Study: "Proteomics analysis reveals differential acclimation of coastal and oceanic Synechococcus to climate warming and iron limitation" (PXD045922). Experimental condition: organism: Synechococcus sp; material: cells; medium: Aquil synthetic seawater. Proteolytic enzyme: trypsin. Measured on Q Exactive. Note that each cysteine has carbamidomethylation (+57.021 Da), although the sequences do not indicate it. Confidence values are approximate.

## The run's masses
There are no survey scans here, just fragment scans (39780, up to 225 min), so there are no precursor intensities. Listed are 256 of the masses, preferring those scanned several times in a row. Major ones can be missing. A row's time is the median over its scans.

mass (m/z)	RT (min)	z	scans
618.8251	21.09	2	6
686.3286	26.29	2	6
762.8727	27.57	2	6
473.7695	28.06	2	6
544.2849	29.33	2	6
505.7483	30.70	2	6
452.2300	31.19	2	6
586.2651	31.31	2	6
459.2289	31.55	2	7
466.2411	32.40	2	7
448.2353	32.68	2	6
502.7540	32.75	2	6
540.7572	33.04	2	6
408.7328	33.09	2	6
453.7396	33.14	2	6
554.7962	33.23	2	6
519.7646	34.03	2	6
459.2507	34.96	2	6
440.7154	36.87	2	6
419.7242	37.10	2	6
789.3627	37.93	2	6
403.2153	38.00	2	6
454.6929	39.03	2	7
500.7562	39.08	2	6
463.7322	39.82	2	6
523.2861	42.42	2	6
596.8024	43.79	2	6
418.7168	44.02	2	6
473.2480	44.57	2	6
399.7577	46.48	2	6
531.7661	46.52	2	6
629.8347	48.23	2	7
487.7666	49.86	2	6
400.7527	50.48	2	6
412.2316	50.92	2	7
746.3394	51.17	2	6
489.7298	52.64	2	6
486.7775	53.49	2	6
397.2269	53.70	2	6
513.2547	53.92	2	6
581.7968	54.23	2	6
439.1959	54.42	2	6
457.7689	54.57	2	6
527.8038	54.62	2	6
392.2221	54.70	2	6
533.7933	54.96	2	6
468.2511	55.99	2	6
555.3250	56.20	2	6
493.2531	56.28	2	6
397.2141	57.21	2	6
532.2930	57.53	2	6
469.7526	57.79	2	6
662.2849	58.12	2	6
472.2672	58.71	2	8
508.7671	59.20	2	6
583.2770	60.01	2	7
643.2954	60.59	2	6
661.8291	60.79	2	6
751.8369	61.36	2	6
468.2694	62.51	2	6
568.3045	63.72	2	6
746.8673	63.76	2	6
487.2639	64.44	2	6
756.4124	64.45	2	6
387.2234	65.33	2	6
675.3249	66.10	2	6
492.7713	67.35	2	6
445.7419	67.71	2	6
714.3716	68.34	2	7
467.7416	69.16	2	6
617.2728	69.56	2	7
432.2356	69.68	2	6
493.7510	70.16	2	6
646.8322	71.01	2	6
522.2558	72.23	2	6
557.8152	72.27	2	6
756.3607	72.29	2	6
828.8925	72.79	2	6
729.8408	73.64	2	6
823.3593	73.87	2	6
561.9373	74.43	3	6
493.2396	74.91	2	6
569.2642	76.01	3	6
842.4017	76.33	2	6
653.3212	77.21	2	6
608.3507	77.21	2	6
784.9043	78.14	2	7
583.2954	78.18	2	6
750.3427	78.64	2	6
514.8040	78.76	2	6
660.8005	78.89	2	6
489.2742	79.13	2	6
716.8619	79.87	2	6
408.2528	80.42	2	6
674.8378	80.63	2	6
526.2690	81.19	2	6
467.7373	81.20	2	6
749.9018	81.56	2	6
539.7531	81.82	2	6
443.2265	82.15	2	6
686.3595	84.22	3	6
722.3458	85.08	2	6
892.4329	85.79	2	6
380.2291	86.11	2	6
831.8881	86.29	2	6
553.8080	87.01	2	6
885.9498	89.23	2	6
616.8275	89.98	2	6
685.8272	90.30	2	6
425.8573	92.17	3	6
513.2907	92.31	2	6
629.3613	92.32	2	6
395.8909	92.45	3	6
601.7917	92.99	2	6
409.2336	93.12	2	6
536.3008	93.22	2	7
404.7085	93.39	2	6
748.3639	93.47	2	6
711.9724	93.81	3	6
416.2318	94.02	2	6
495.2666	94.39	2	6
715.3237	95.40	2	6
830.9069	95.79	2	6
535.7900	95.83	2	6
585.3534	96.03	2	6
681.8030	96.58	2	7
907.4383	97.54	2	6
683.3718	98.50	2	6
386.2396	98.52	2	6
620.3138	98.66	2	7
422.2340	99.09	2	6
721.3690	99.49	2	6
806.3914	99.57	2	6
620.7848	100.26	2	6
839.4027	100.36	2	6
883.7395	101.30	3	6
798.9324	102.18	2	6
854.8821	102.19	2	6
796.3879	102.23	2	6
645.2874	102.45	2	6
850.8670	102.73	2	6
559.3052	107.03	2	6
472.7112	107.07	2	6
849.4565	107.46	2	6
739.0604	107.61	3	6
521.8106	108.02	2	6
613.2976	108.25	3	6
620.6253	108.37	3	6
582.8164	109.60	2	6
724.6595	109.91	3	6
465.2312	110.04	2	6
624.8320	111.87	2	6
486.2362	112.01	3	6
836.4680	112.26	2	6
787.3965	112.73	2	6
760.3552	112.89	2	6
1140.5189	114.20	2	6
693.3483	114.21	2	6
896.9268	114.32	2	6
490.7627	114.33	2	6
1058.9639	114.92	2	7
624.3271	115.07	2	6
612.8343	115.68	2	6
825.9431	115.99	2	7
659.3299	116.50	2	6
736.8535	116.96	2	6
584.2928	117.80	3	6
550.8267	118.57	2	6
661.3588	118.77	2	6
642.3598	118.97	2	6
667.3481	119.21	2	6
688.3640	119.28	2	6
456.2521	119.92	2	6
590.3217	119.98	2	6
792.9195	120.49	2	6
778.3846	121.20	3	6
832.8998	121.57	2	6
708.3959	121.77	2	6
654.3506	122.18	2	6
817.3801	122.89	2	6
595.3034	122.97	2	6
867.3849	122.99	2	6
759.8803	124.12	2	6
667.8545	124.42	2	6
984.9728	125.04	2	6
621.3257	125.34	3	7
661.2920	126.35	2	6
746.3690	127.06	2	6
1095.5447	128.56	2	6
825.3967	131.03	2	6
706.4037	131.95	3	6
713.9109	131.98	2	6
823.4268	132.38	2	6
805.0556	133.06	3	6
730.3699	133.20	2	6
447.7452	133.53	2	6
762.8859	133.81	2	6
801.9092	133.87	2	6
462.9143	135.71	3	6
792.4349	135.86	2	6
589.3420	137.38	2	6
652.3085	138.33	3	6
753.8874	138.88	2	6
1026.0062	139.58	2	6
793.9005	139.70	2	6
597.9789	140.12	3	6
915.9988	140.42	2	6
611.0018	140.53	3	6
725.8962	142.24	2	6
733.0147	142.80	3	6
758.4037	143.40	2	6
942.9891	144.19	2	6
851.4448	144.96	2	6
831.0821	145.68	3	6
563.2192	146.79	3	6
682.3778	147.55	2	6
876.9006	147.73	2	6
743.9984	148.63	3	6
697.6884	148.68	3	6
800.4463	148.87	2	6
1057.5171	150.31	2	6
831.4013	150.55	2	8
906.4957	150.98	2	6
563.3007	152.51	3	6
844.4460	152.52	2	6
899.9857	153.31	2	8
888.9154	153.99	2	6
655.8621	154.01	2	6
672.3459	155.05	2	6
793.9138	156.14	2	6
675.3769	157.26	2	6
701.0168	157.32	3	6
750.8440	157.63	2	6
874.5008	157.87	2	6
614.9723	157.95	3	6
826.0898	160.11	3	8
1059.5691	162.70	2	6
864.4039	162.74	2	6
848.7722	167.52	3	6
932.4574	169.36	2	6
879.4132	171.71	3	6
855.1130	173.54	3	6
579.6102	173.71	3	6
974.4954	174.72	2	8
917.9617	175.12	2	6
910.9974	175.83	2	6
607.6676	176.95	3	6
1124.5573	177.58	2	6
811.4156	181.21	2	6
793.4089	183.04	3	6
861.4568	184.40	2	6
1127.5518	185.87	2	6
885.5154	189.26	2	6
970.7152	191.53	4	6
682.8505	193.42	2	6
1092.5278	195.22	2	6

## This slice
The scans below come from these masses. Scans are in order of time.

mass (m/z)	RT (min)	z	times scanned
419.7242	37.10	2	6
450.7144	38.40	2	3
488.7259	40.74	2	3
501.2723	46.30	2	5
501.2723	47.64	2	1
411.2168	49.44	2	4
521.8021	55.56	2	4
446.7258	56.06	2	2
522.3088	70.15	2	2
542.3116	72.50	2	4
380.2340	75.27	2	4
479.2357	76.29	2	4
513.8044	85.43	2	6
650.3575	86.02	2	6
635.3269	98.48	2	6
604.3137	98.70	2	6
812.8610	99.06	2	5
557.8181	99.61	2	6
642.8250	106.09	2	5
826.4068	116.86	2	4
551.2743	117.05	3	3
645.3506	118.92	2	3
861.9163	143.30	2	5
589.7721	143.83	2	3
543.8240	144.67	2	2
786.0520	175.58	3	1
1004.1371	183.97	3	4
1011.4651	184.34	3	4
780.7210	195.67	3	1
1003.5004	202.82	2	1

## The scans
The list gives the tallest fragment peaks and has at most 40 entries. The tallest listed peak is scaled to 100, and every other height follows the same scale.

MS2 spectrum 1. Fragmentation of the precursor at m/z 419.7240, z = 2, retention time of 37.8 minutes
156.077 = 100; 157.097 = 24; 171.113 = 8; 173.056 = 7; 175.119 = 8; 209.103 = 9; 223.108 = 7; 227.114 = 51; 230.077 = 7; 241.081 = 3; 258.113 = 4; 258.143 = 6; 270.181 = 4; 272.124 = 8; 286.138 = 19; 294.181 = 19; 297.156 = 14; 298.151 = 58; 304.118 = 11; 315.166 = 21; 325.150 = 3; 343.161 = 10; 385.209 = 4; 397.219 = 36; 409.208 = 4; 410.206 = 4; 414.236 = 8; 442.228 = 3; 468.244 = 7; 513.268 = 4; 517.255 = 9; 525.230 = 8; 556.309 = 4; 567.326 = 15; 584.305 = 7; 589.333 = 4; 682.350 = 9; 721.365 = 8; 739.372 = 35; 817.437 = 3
Shortlist: {"VGDGLVAAH": 0.99}
Peak identities: [(156.077, "y1"), (157.097, "b2"), (171.113, "GL internal"), (173.056, "GD internal"), (209.103, "y2-H2O"), (227.114, "y2"), (230.077, "GDG internal"), (270.181, "GLV internal"), (272.124, "b3"), (286.138, "DGL internal"), (298.151, "y3"), (343.161, "GDGL internal"), (385.209, "DGLV internal"), (397.219, "y4"), (414.236, "a5"), (442.228, "b5"), (567.326, "y6"), (682.350, "y7"), (721.365, "y8-H2O"), (739.372, "y8")]

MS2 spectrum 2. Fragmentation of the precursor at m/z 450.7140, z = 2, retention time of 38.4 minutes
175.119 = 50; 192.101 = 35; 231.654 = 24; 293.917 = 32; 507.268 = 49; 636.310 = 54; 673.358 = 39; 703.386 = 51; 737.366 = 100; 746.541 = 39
Shortlist: {"YTENFAR": 0.95}
Peak identities: [(175.119, "y1"), (507.268, "y4"), (636.310, "y5"), (737.366, "y6")]

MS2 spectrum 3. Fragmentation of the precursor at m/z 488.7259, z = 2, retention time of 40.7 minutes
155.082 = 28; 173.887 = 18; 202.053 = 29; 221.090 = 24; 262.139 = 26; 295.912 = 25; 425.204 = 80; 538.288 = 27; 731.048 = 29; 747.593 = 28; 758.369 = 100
Shortlist: {"AM(+15.99)GYIYDK": 0.99}
Peak identities: [(155.082, "b2-CH4SO"), (221.090, "GY internal"), (262.139, "y2"), (425.204, "y3"), (538.288, "y4"), (758.369, "y6")]

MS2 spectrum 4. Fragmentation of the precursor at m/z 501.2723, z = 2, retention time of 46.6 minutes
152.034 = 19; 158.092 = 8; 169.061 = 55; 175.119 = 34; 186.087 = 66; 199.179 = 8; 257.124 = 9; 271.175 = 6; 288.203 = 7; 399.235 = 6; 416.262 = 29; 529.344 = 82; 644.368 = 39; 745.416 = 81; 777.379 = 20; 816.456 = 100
Shortlist: {"GQATDIQIR": 0.99}
Peak identities: [(158.092, "a2"), (169.061, "b2-NH3"), (175.119, "y1"), (186.087, "b2"), (257.124, "b3"), (271.175, "y2-NH3"), (288.203, "y2"), (399.235, "y3-NH3"), (416.262, "y3"), (529.344, "y4"), (644.368, "y5"), (745.416, "y6"), (816.456, "y7")]

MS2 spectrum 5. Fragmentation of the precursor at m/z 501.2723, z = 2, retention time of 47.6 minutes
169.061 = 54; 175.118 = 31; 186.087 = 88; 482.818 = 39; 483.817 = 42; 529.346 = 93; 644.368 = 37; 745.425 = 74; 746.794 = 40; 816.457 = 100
Same precursor as scan 4. Shared peaks include scan 4's b2, y1, y4, y5, y6 and y7.
Shortlist: {"GQATDIQIR": 0.99}
Peak identities: [(169.061, "b2-NH3"), (175.118, "y1"), (186.087, "b2"), (529.346, "y4"), (644.368, "y5"), (745.425, "y6"), (816.457, "y7")]

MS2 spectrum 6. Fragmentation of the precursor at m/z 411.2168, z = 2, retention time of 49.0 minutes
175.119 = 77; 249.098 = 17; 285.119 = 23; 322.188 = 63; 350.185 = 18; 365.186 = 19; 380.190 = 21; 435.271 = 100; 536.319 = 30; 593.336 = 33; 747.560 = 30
Shortlist: {"GGNGTLFR": 0.99}
Peak identities: [(175.119, "y1"), (322.188, "y2"), (435.271, "y3"), (536.319, "y4"), (593.336, "y5")]

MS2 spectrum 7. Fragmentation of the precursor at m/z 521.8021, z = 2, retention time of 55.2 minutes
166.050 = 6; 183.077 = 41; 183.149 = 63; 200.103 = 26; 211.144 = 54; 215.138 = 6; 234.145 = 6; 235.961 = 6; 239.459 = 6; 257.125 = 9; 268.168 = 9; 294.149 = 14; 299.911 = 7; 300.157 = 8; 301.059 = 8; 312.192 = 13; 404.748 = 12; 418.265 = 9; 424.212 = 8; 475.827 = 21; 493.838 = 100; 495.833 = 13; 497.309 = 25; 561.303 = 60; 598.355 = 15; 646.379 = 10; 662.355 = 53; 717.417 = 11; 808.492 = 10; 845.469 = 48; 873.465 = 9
Shortlist: {"AVPLTPAVM(+15.99)K": 0.70, "something unlisted": 0.30}
Peak identities: [(268.168, "b3"), (294.149, "y2"), (497.309, "y5-CH4SO"), (561.303, "y5"), (598.355, "y6-CH4SO"), (662.355, "y6"), (808.492, "y8-CH4SO")]

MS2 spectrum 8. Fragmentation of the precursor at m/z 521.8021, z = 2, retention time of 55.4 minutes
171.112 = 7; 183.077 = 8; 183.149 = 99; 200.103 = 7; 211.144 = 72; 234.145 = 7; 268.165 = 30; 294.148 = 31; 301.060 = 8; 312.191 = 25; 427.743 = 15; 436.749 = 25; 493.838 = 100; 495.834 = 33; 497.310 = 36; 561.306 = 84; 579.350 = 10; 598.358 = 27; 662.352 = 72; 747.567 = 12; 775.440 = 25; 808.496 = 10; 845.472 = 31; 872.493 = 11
Shortlist: {"AVPLTPAVM(+15.99)K": 0.99}
Peak identities: [(171.112, "b2"), (268.165, "b3"), (294.148, "y2"), (312.191, "PLT internal"), (427.743, "y8-H2O^2"), (436.749, "y8^2"), (497.310, "y5-CH4SO"), (561.306, "y5"), (579.350, "b6"), (598.358, "y6-CH4SO"), (662.352, "y6"), (775.440, "y7"), (808.496, "y8-CH4SO"), (872.493, "y8")]

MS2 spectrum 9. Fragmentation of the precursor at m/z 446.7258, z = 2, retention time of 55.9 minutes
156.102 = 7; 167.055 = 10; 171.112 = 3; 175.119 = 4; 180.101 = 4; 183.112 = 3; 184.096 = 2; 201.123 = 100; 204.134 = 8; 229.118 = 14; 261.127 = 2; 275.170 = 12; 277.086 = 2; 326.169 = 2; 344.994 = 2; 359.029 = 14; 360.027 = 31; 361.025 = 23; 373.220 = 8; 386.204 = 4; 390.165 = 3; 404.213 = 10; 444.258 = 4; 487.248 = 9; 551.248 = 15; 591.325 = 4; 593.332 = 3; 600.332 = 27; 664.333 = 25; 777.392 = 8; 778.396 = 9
Shortlist: {"DILM(+15.99)EAGK": 0.99}
Peak identities: [(201.123, "a2"), (204.134, "y2"), (229.118, "b2"), (261.127, "LM(+15.99) internal"), (275.170, "y3"), (277.086, "M(+15.99)E internal"), (386.204, "y4-H2O"), (404.213, "y4"), (487.248, "y5-CH4SO"), (551.248, "y5"), (600.332, "y6-CH4SO"), (664.333, "y6")]

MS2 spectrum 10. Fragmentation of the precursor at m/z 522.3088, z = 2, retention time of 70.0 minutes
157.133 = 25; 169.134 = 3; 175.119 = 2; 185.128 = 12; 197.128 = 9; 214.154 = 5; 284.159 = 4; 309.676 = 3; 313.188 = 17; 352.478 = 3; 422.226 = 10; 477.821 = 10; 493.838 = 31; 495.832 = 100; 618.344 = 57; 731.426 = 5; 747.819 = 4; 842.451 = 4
Shortlist: {"ALQIPVSSTK": 0.85, "something unlisted": 0.15}
Peak identities: [(157.133, "a2"), (169.134, "PV-CO internal"), (185.128, "b2"), (197.128, "PV internal"), (284.159, "PVS internal"), (309.676, "y6^2"), (313.188, "b3"), (422.226, "y4"), (618.344, "y6"), (731.426, "y7"), (842.451, "y8-NH3")]

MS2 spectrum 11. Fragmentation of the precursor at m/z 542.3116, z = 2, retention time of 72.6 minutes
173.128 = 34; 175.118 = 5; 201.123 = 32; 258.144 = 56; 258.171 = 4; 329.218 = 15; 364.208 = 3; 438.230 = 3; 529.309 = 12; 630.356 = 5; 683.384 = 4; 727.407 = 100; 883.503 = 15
Shortlist: {"SLGVPTGPTVR": 0.99}
Peak identities: [(173.128, "a2"), (175.118, "y1"), (201.123, "b2"), (258.144, "b3"), (364.208, "y7^2"), (529.309, "y5"), (630.356, "y6"), (727.407, "y7"), (883.503, "y9")]

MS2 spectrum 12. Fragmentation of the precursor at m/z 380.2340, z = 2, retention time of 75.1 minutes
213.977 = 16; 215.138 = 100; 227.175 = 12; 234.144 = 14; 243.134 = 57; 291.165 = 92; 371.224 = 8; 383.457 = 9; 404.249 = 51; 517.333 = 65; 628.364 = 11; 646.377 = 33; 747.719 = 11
Shortlist: {"LELLGSK": 0.99}
Peak identities: [(215.138, "a2"), (227.175, "LL internal"), (234.144, "y2"), (243.134, "b2"), (291.165, "y3"), (371.224, "prec-H2O^2"), (404.249, "y4"), (517.333, "y5"), (628.364, "y6-H2O"), (646.377, "y6")]

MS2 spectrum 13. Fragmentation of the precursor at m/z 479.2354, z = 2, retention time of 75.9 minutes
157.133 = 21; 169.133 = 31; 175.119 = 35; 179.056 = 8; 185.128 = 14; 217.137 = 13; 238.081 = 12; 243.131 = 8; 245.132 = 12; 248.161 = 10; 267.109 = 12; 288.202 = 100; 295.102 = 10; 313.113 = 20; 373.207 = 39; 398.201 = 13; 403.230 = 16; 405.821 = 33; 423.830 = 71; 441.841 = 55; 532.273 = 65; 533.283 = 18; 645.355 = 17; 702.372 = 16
Shortlist: unassigned

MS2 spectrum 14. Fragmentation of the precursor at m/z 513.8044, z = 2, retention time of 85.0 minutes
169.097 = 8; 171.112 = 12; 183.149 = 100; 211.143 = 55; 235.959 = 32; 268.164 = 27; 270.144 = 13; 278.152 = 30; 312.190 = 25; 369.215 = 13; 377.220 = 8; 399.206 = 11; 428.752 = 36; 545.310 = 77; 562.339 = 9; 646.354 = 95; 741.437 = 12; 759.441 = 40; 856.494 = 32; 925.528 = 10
Relative to scan 8, this peptide measures about 16.00 Da lighter. Recurring here: that scan's b2 and b3. Moved by the same mass: that scan's y2 to 278.152, y5 to 545.310, y6 to 646.354, y7 to 759.441, y8 to 856.494.
Shortlist: {"AVPLTPAVMK": 0.99}
Peak identities: [(169.097, "PA internal"), (171.112, "b2"), (183.149, "PL-CO internal"), (211.143, "PL internal"), (268.164, "b3"), (270.144, "TPA internal"), (278.152, "y2"), (312.190, "PLT internal"), (369.215, "TPAV internal"), (377.220, "y3"), (399.206, "PAVM internal"), (428.752, "y8^2"), (545.310, "y5"), (646.354, "y6"), (741.437, "y7-H2O"), (759.441, "y7"), (856.494, "y8")]

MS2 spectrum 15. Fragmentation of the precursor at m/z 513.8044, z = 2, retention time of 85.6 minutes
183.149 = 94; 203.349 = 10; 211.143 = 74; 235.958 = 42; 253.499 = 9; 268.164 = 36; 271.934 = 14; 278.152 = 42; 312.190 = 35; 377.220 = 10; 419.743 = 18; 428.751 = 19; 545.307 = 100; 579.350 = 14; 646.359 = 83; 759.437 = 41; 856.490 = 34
The same precursor as scan 14. Recurring here: that scan's b3, y2, y3, y5, y6, y7, y8 and y8^2.
Shortlist: {"AVPLTPAVMK": 0.99}
Peak identities: [(183.149, "PL-CO internal"), (211.143, "PL internal"), (268.164, "b3"), (278.152, "y2"), (312.190, "PLT internal"), (377.220, "y3"), (419.743, "y8-H2O^2"), (428.751, "y8^2"), (545.307, "y5"), (579.350, "b6"), (646.359, "y6"), (759.437, "y7"), (856.490, "y8")]

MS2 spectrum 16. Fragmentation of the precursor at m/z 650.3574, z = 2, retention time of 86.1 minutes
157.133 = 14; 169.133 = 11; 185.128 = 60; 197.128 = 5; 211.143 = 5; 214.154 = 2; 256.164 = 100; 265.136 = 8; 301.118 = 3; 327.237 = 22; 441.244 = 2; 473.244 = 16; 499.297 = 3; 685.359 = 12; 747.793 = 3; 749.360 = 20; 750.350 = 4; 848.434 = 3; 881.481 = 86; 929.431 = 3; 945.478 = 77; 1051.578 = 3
Shortlist: {"IAAVPVGEAM(+15.99)LGR": 0.90}
Peak identities: [(157.133, "a2"), (169.133, "VP-CO internal"), (185.128, "b2"), (197.128, "VP internal"), (256.164, "b3"), (441.244, "y9-CH4SO^2"), (473.244, "y9^2"), (499.297, "y5-CH4SO"), (685.359, "y7-CH4SO"), (749.360, "y7"), (848.434, "y8"), (881.481, "y9-CH4SO"), (945.478, "y9")]

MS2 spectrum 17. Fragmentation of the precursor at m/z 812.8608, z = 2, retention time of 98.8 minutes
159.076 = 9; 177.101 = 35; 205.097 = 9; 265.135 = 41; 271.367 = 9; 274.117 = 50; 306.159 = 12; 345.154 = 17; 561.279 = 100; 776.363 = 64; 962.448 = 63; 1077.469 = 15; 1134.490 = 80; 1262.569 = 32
Shortlist: {"GFSAQGDWSQPASMR": 0.99}
Peak identities: [(159.076, "SA internal"), (177.101, "a2"), (205.097, "b2"), (274.117, "b3-H2O"), (306.159, "y2"), (345.154, "b4-H2O"), (561.279, "y5"), (776.363, "y7"), (962.448, "y8"), (1077.469, "y9"), (1134.490, "y10"), (1262.569, "y11")]

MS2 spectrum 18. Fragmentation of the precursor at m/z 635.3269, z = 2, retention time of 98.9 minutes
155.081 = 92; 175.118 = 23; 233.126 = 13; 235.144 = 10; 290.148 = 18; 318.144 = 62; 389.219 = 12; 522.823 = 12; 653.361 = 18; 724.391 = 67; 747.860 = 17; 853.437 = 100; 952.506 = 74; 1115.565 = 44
Shortlist: {"GPYVEALTYTR": 0.99}
Peak identities: [(155.081, "b2"), (175.118, "y1"), (290.148, "a3"), (318.144, "b3"), (653.361, "y5"), (724.391, "y6"), (853.437, "y7"), (952.506, "y8"), (1115.565, "y9")]

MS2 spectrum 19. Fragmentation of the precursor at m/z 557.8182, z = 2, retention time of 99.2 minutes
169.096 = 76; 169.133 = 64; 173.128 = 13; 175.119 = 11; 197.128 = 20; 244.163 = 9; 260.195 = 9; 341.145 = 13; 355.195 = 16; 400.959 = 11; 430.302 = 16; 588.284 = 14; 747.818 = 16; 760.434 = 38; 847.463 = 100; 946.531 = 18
Shortlist: {"APVSGAAMGLIK": 0.90}
Peak identities: [(169.096, "b2"), (169.133, "PV-CO internal"), (197.128, "PV internal"), (260.195, "y2"), (355.195, "b4"), (430.302, "y4"), (760.434, "y8"), (847.463, "y9"), (946.531, "y10")]

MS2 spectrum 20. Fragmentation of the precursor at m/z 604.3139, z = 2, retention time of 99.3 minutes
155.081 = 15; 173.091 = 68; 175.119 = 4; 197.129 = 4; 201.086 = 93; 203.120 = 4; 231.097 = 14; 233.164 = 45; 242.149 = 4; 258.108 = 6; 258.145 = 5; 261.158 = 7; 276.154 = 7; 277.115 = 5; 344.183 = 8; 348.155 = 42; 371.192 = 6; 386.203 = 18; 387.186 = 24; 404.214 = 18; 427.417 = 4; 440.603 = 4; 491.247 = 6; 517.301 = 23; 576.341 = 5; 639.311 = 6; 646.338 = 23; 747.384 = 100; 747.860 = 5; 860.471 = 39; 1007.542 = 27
Shortlist: {"AEFITEIQEK": 0.99}
Peak identities: [(173.091, "a2"), (201.086, "b2"), (231.097, "TE internal"), (233.164, "FI-CO internal"), (242.149, "IQ internal"), (258.108, "QE internal"), (258.145, "y2-H2O"), (261.158, "FI internal"), (276.154, "y2"), (277.115, "EF internal"), (344.183, "ITE internal"), (348.155, "b3"), (371.192, "EIQ internal"), (386.203, "y3-H2O"), (387.186, "y3-NH3"), (404.214, "y3"), (491.247, "EFIT internal"), (517.301, "y4"), (646.338, "y5"), (747.384, "y6"), (860.471, "y7"), (1007.542, "y8")]

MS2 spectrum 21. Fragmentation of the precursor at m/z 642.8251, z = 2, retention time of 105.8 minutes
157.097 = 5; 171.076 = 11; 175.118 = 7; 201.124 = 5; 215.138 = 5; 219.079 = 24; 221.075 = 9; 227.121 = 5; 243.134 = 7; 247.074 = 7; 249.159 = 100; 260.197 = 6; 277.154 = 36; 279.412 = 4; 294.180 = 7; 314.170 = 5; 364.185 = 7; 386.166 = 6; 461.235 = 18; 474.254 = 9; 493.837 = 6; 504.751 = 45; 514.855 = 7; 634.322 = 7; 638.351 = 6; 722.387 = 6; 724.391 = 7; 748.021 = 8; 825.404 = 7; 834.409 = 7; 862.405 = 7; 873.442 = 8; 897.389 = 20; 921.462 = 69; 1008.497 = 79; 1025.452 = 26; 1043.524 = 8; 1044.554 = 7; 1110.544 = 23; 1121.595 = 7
Shortlist: {"YLSPGELDQIK, carrying a sodium ion in place of a proton (+21.982 Da) at an undetermined site": 0.90}
Peak identities: [(201.124, "LS internal"), (215.138, "EL-CO internal"), (243.134, "EL internal"), (249.159, "a2"), (260.197, "y2"), (277.154, "b2"), (364.185, "b3"), (461.235, "b4"), (504.751, "y9^2"), (638.351, "y5"), (897.389, "b8"), (921.462, "y8"), (1008.497, "y9"), (1025.452, "b9"), (1121.595, "y10")]

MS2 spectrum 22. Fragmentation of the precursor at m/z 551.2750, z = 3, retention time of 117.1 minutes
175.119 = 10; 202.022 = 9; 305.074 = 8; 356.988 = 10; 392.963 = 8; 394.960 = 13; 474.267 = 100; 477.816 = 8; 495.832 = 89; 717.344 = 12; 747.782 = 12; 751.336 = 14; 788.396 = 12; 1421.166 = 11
Shortlist: {"FPSFSQGLAQDPTTR": 0.90}
Peak identities: [(175.119, "y1"), (474.267, "y4"), (717.344, "y6"), (751.336, "b7"), (788.396, "y7")]

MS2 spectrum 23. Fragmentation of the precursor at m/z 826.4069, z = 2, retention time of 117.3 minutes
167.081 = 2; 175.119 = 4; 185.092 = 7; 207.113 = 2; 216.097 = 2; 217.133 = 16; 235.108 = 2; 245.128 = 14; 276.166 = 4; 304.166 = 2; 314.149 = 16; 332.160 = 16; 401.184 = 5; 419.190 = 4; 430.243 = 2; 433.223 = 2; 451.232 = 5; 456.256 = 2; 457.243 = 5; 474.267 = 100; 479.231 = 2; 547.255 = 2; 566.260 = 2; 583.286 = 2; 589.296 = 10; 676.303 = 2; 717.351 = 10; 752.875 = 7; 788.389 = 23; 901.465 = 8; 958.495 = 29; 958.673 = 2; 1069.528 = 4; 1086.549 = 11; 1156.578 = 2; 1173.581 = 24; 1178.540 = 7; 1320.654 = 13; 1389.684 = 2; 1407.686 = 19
Same neutral mass as scan 22, in a different charge state and at about the same time. Recurring here: that scan's y1, y4, y6 and y7.
Shortlist: {"FPSFSQGLAQDPTTR": 0.99}
Peak identities: [(167.081, "PS-H2O internal"), (175.119, "y1"), (185.092, "PS internal"), (207.113, "SF-CO internal"), (216.097, "SQ internal"), (217.133, "a2"), (235.108, "SF internal"), (245.128, "b2"), (276.166, "y2"), (304.166, "a3"), (314.149, "b3-H2O"), (332.160, "b3"), (419.190, "PSFS internal"), (451.232, "a4"), (456.256, "y4-H2O"), (457.243, "y4-NH3"), (474.267, "y4"), (479.231, "b4"), (566.260, "b5"), (589.296, "y5"), (676.303, "b6-H2O"), (717.351, "y6"), (752.875, "y14^2"), (788.389, "y7"), (901.465, "y8"), (958.495, "y9"), (1069.528, "y10-NH3"), (1086.549, "y10"), (1173.581, "y11"), (1178.540, "b11"), (1320.654, "y12"), (1389.684, "y13-H2O"), (1407.686, "y13")]

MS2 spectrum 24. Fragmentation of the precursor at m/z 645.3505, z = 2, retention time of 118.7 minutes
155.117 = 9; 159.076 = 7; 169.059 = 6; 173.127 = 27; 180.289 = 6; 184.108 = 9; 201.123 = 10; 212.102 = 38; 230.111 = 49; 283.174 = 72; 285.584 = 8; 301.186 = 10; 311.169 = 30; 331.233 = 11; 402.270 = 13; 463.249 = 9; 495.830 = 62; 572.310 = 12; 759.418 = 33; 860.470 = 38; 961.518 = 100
Shortlist: {"AGTVTTDLEAAIK": 0.99}
Peak identities: [(159.076, "GT internal"), (173.127, "TV-CO internal"), (201.123, "TV internal"), (212.102, "b3-H2O"), (230.111, "b3"), (311.169, "b4-H2O"), (331.233, "y3"), (402.270, "y4"), (572.310, "y11-H2O^2"), (759.418, "y7"), (860.470, "y8"), (961.518, "y9")]

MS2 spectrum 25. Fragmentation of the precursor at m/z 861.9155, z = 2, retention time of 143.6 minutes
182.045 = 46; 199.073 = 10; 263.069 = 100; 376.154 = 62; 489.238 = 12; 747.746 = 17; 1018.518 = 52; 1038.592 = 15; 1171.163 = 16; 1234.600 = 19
Shortlist: {"DM(+15.99)LLTDPAEAADFVAK": 0.90}
Peak identities: [(199.073, "b2-CH4SO"), (263.069, "b2"), (376.154, "b3"), (489.238, "b4"), (1018.518, "y10"), (1234.600, "y12")]

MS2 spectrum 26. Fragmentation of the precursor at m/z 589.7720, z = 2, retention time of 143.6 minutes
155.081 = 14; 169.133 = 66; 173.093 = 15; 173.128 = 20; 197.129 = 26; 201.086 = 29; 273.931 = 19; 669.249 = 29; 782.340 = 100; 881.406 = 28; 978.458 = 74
Shortlist: {"AEPVLGMPDLD, carrying a sodium ion in place of a proton (+21.982 Da) at an undetermined site": 0.40, "something unlisted": 0.60}
Peak identities: [(169.133, "PV-CO internal"), (173.093, "a2"), (197.129, "PV internal"), (201.086, "b2"), (669.249, "y6"), (782.340, "y7"), (881.406, "y8"), (978.458, "y9")]

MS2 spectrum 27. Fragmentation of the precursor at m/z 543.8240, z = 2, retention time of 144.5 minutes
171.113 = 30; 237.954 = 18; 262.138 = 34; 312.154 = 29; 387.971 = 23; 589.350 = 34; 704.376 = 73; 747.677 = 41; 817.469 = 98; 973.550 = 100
Shortlist: {"IGVLDTLIDK": 0.99}
Peak identities: [(171.113, "b2"), (262.138, "y2"), (589.350, "y5"), (704.376, "y6"), (817.469, "y7"), (973.550, "y9")]

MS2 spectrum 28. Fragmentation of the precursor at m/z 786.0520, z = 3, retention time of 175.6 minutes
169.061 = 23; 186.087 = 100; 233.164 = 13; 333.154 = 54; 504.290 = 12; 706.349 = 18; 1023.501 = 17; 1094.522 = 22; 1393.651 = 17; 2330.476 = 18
Shortlist: {"GQFISTSEIDALAAM(+15.99)VSDSNKR": 0.90}
Peak identities: [(169.061, "b2-NH3"), (186.087, "b2"), (333.154, "b3"), (504.290, "y4"), (706.349, "y6"), (1023.501, "y9"), (1094.522, "y10"), (1393.651, "y13")]

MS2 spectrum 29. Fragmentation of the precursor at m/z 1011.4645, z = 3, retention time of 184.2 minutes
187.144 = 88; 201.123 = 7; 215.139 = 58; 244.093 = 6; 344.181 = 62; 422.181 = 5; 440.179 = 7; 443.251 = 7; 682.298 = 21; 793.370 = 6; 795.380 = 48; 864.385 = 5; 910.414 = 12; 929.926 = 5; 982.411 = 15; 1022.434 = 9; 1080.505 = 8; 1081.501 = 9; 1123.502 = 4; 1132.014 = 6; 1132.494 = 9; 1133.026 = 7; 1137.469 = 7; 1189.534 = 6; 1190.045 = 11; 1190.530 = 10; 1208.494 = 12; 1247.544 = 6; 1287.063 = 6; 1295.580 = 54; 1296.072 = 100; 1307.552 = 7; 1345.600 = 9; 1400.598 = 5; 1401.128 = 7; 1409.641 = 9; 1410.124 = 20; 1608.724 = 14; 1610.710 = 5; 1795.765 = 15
Shortlist: {"TIEVPDDQYILDAAEEQGIDLPYSCR plus a sodium ion in place of a proton (+21.982 Da), site not determined": 0.40, "something unlisted": 0.60}
Peak identities: [(187.144, "a2"), (215.139, "b2"), (244.093, "DQ internal"), (344.181, "b3"), (422.181, "y3"), (443.251, "b4"), (682.298, "y5"), (795.380, "y6"), (864.385, "y15-H2O^2"), (910.414, "y7"), (929.926, "y16^2"), (1080.505, "y9"), (1081.501, "y9 M+1"), (1123.502, "y19-NH3^2"), (1132.014, "y19^2"), (1189.534, "y20^2"), (1190.045, "y20^2 M+1"), (1287.063, "y22-NH3^2"), (1295.580, "y22^2"), (1296.072, "y22^2 M+1"), (1400.598, "y24-H2O^2"), (1401.128, "y24-NH3^2"), (1409.641, "y24^2"), (1608.724, "y14")]

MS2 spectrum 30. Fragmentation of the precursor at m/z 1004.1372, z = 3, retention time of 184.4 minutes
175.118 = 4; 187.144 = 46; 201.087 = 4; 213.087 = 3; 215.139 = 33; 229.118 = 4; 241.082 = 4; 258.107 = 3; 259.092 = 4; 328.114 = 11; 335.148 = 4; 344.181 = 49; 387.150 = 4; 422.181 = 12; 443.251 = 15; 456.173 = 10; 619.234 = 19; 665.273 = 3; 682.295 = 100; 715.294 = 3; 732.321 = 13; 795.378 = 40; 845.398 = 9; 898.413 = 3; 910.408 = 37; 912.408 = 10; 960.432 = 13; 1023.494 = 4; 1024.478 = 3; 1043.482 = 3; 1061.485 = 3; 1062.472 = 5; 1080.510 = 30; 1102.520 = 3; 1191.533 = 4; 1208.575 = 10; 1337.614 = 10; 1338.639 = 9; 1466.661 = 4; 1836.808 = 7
Shortlist: {"TIEVPDDQYILDAAEEQGIDLPYSCR": 0.99}
Peak identities: [(175.118, "y1"), (187.144, "a2"), (201.087, "AE internal"), (213.087, "PD internal"), (215.139, "b2"), (229.118, "EV internal"), (241.082, "EE-H2O internal"), (258.107, "EQ internal"), (259.092, "EE internal"), (328.114, "PDD internal"), (335.148, "y2"), (344.181, "b3"), (387.150, "EEQ internal"), (422.181, "y3"), (443.251, "b4"), (456.173, "PDDQ internal"), (619.234, "PDDQY internal"), (665.273, "y5-NH3"), (682.295, "y5"), (732.321, "PDDQYI internal"), (795.378, "y6"), (898.413, "b8"), (910.408, "y7"), (1023.494, "y8"), (1061.485, "b9"), (1080.510, "y9"), (1191.533, "y10-NH3"), (1208.575, "y10"), (1337.614, "y11"), (1466.661, "y12")]

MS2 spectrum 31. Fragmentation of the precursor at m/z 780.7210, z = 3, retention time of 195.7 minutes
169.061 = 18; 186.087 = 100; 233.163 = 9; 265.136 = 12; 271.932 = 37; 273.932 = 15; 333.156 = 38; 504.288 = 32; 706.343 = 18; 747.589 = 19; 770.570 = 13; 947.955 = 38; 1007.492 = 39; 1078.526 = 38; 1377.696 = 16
Compared with scan 28, this peptide measures about 15.99 Da lighter. Shared peaks include scan 28's b2, b3, y4 and y6. Shifted by that mass: that scan's y9 to 1007.492.
Shortlist: {"GQFISTSEIDALAAMVSDSNKR": 0.90}
Peak identities: [(169.061, "b2-NH3"), (186.087, "b2"), (333.156, "b3"), (504.288, "y4"), (706.343, "y6"), (947.955, "y18^2"), (1007.492, "y9"), (1078.526, "b10"), (1377.696, "y13")]

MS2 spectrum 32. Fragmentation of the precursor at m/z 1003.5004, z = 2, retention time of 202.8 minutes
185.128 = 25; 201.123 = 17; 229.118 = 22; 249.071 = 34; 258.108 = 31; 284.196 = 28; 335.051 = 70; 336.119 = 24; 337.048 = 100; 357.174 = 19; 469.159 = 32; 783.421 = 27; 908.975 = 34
Shortlist: {"ALVLGEEALATIQEVYGDD": 0.90}
Peak identities: [(185.128, "b2"), (249.071, "y2"), (284.196, "b3"), (336.119, "YGD internal"), (357.174, "QEV internal"), (469.159, "y4"), (783.421, "b8")]

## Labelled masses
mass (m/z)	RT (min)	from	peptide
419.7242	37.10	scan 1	VGDGLVAAH
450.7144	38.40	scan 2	YTENFAR
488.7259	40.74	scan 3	AM(+15.99)GYIYDK
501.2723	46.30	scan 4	GQATDIQIR
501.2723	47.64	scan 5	GQATDIQIR
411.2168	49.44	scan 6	GGNGTLFR
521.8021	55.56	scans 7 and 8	AVPLTPAVM(+15.99)K
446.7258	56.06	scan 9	DILM(+15.99)EAGK
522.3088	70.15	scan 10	ALQIPVSSTK
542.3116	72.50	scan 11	SLGVPTGPTVR
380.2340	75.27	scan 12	LELLGSK
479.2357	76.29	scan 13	unknown
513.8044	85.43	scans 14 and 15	AVPLTPAVMK
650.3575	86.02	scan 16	IAAVPVGEAM(+15.99)LGR
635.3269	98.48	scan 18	GPYVEALTYTR
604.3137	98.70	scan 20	AEFITEIQEK
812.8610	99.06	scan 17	GFSAQGDWSQPASMR
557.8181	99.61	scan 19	APVSGAAMGLIK
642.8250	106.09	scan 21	YLSPGELDQIK with a sodium ion in place of a proton (+21.982 Da) (unlocalised)
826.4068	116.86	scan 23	FPSFSQGLAQDPTTR
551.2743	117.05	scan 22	FPSFSQGLAQDPTTR
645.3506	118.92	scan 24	AGTVTTDLEAAIK
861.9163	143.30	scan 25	DM(+15.99)LLTDPAEAADFVAK
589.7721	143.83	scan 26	AEPVLGMPDLD with a sodium ion in place of a proton (+21.982 Da) (unlocalised) (only a guess)
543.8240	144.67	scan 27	IGVLDTLIDK
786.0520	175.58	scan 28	GQFISTSEIDALAAM(+15.99)VSDSNKR
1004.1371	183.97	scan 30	TIEVPDDQYILDAAEEQGIDLPYSCR
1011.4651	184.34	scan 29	TIEVPDDQYILDAAEEQGIDLPYSCR plus a sodium ion in place of a proton (+21.982 Da), site not determined (only a guess)
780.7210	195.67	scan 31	GQFISTSEIDALAAMVSDSNKR
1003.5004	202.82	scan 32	ALVLGEEALATIQEVYGDD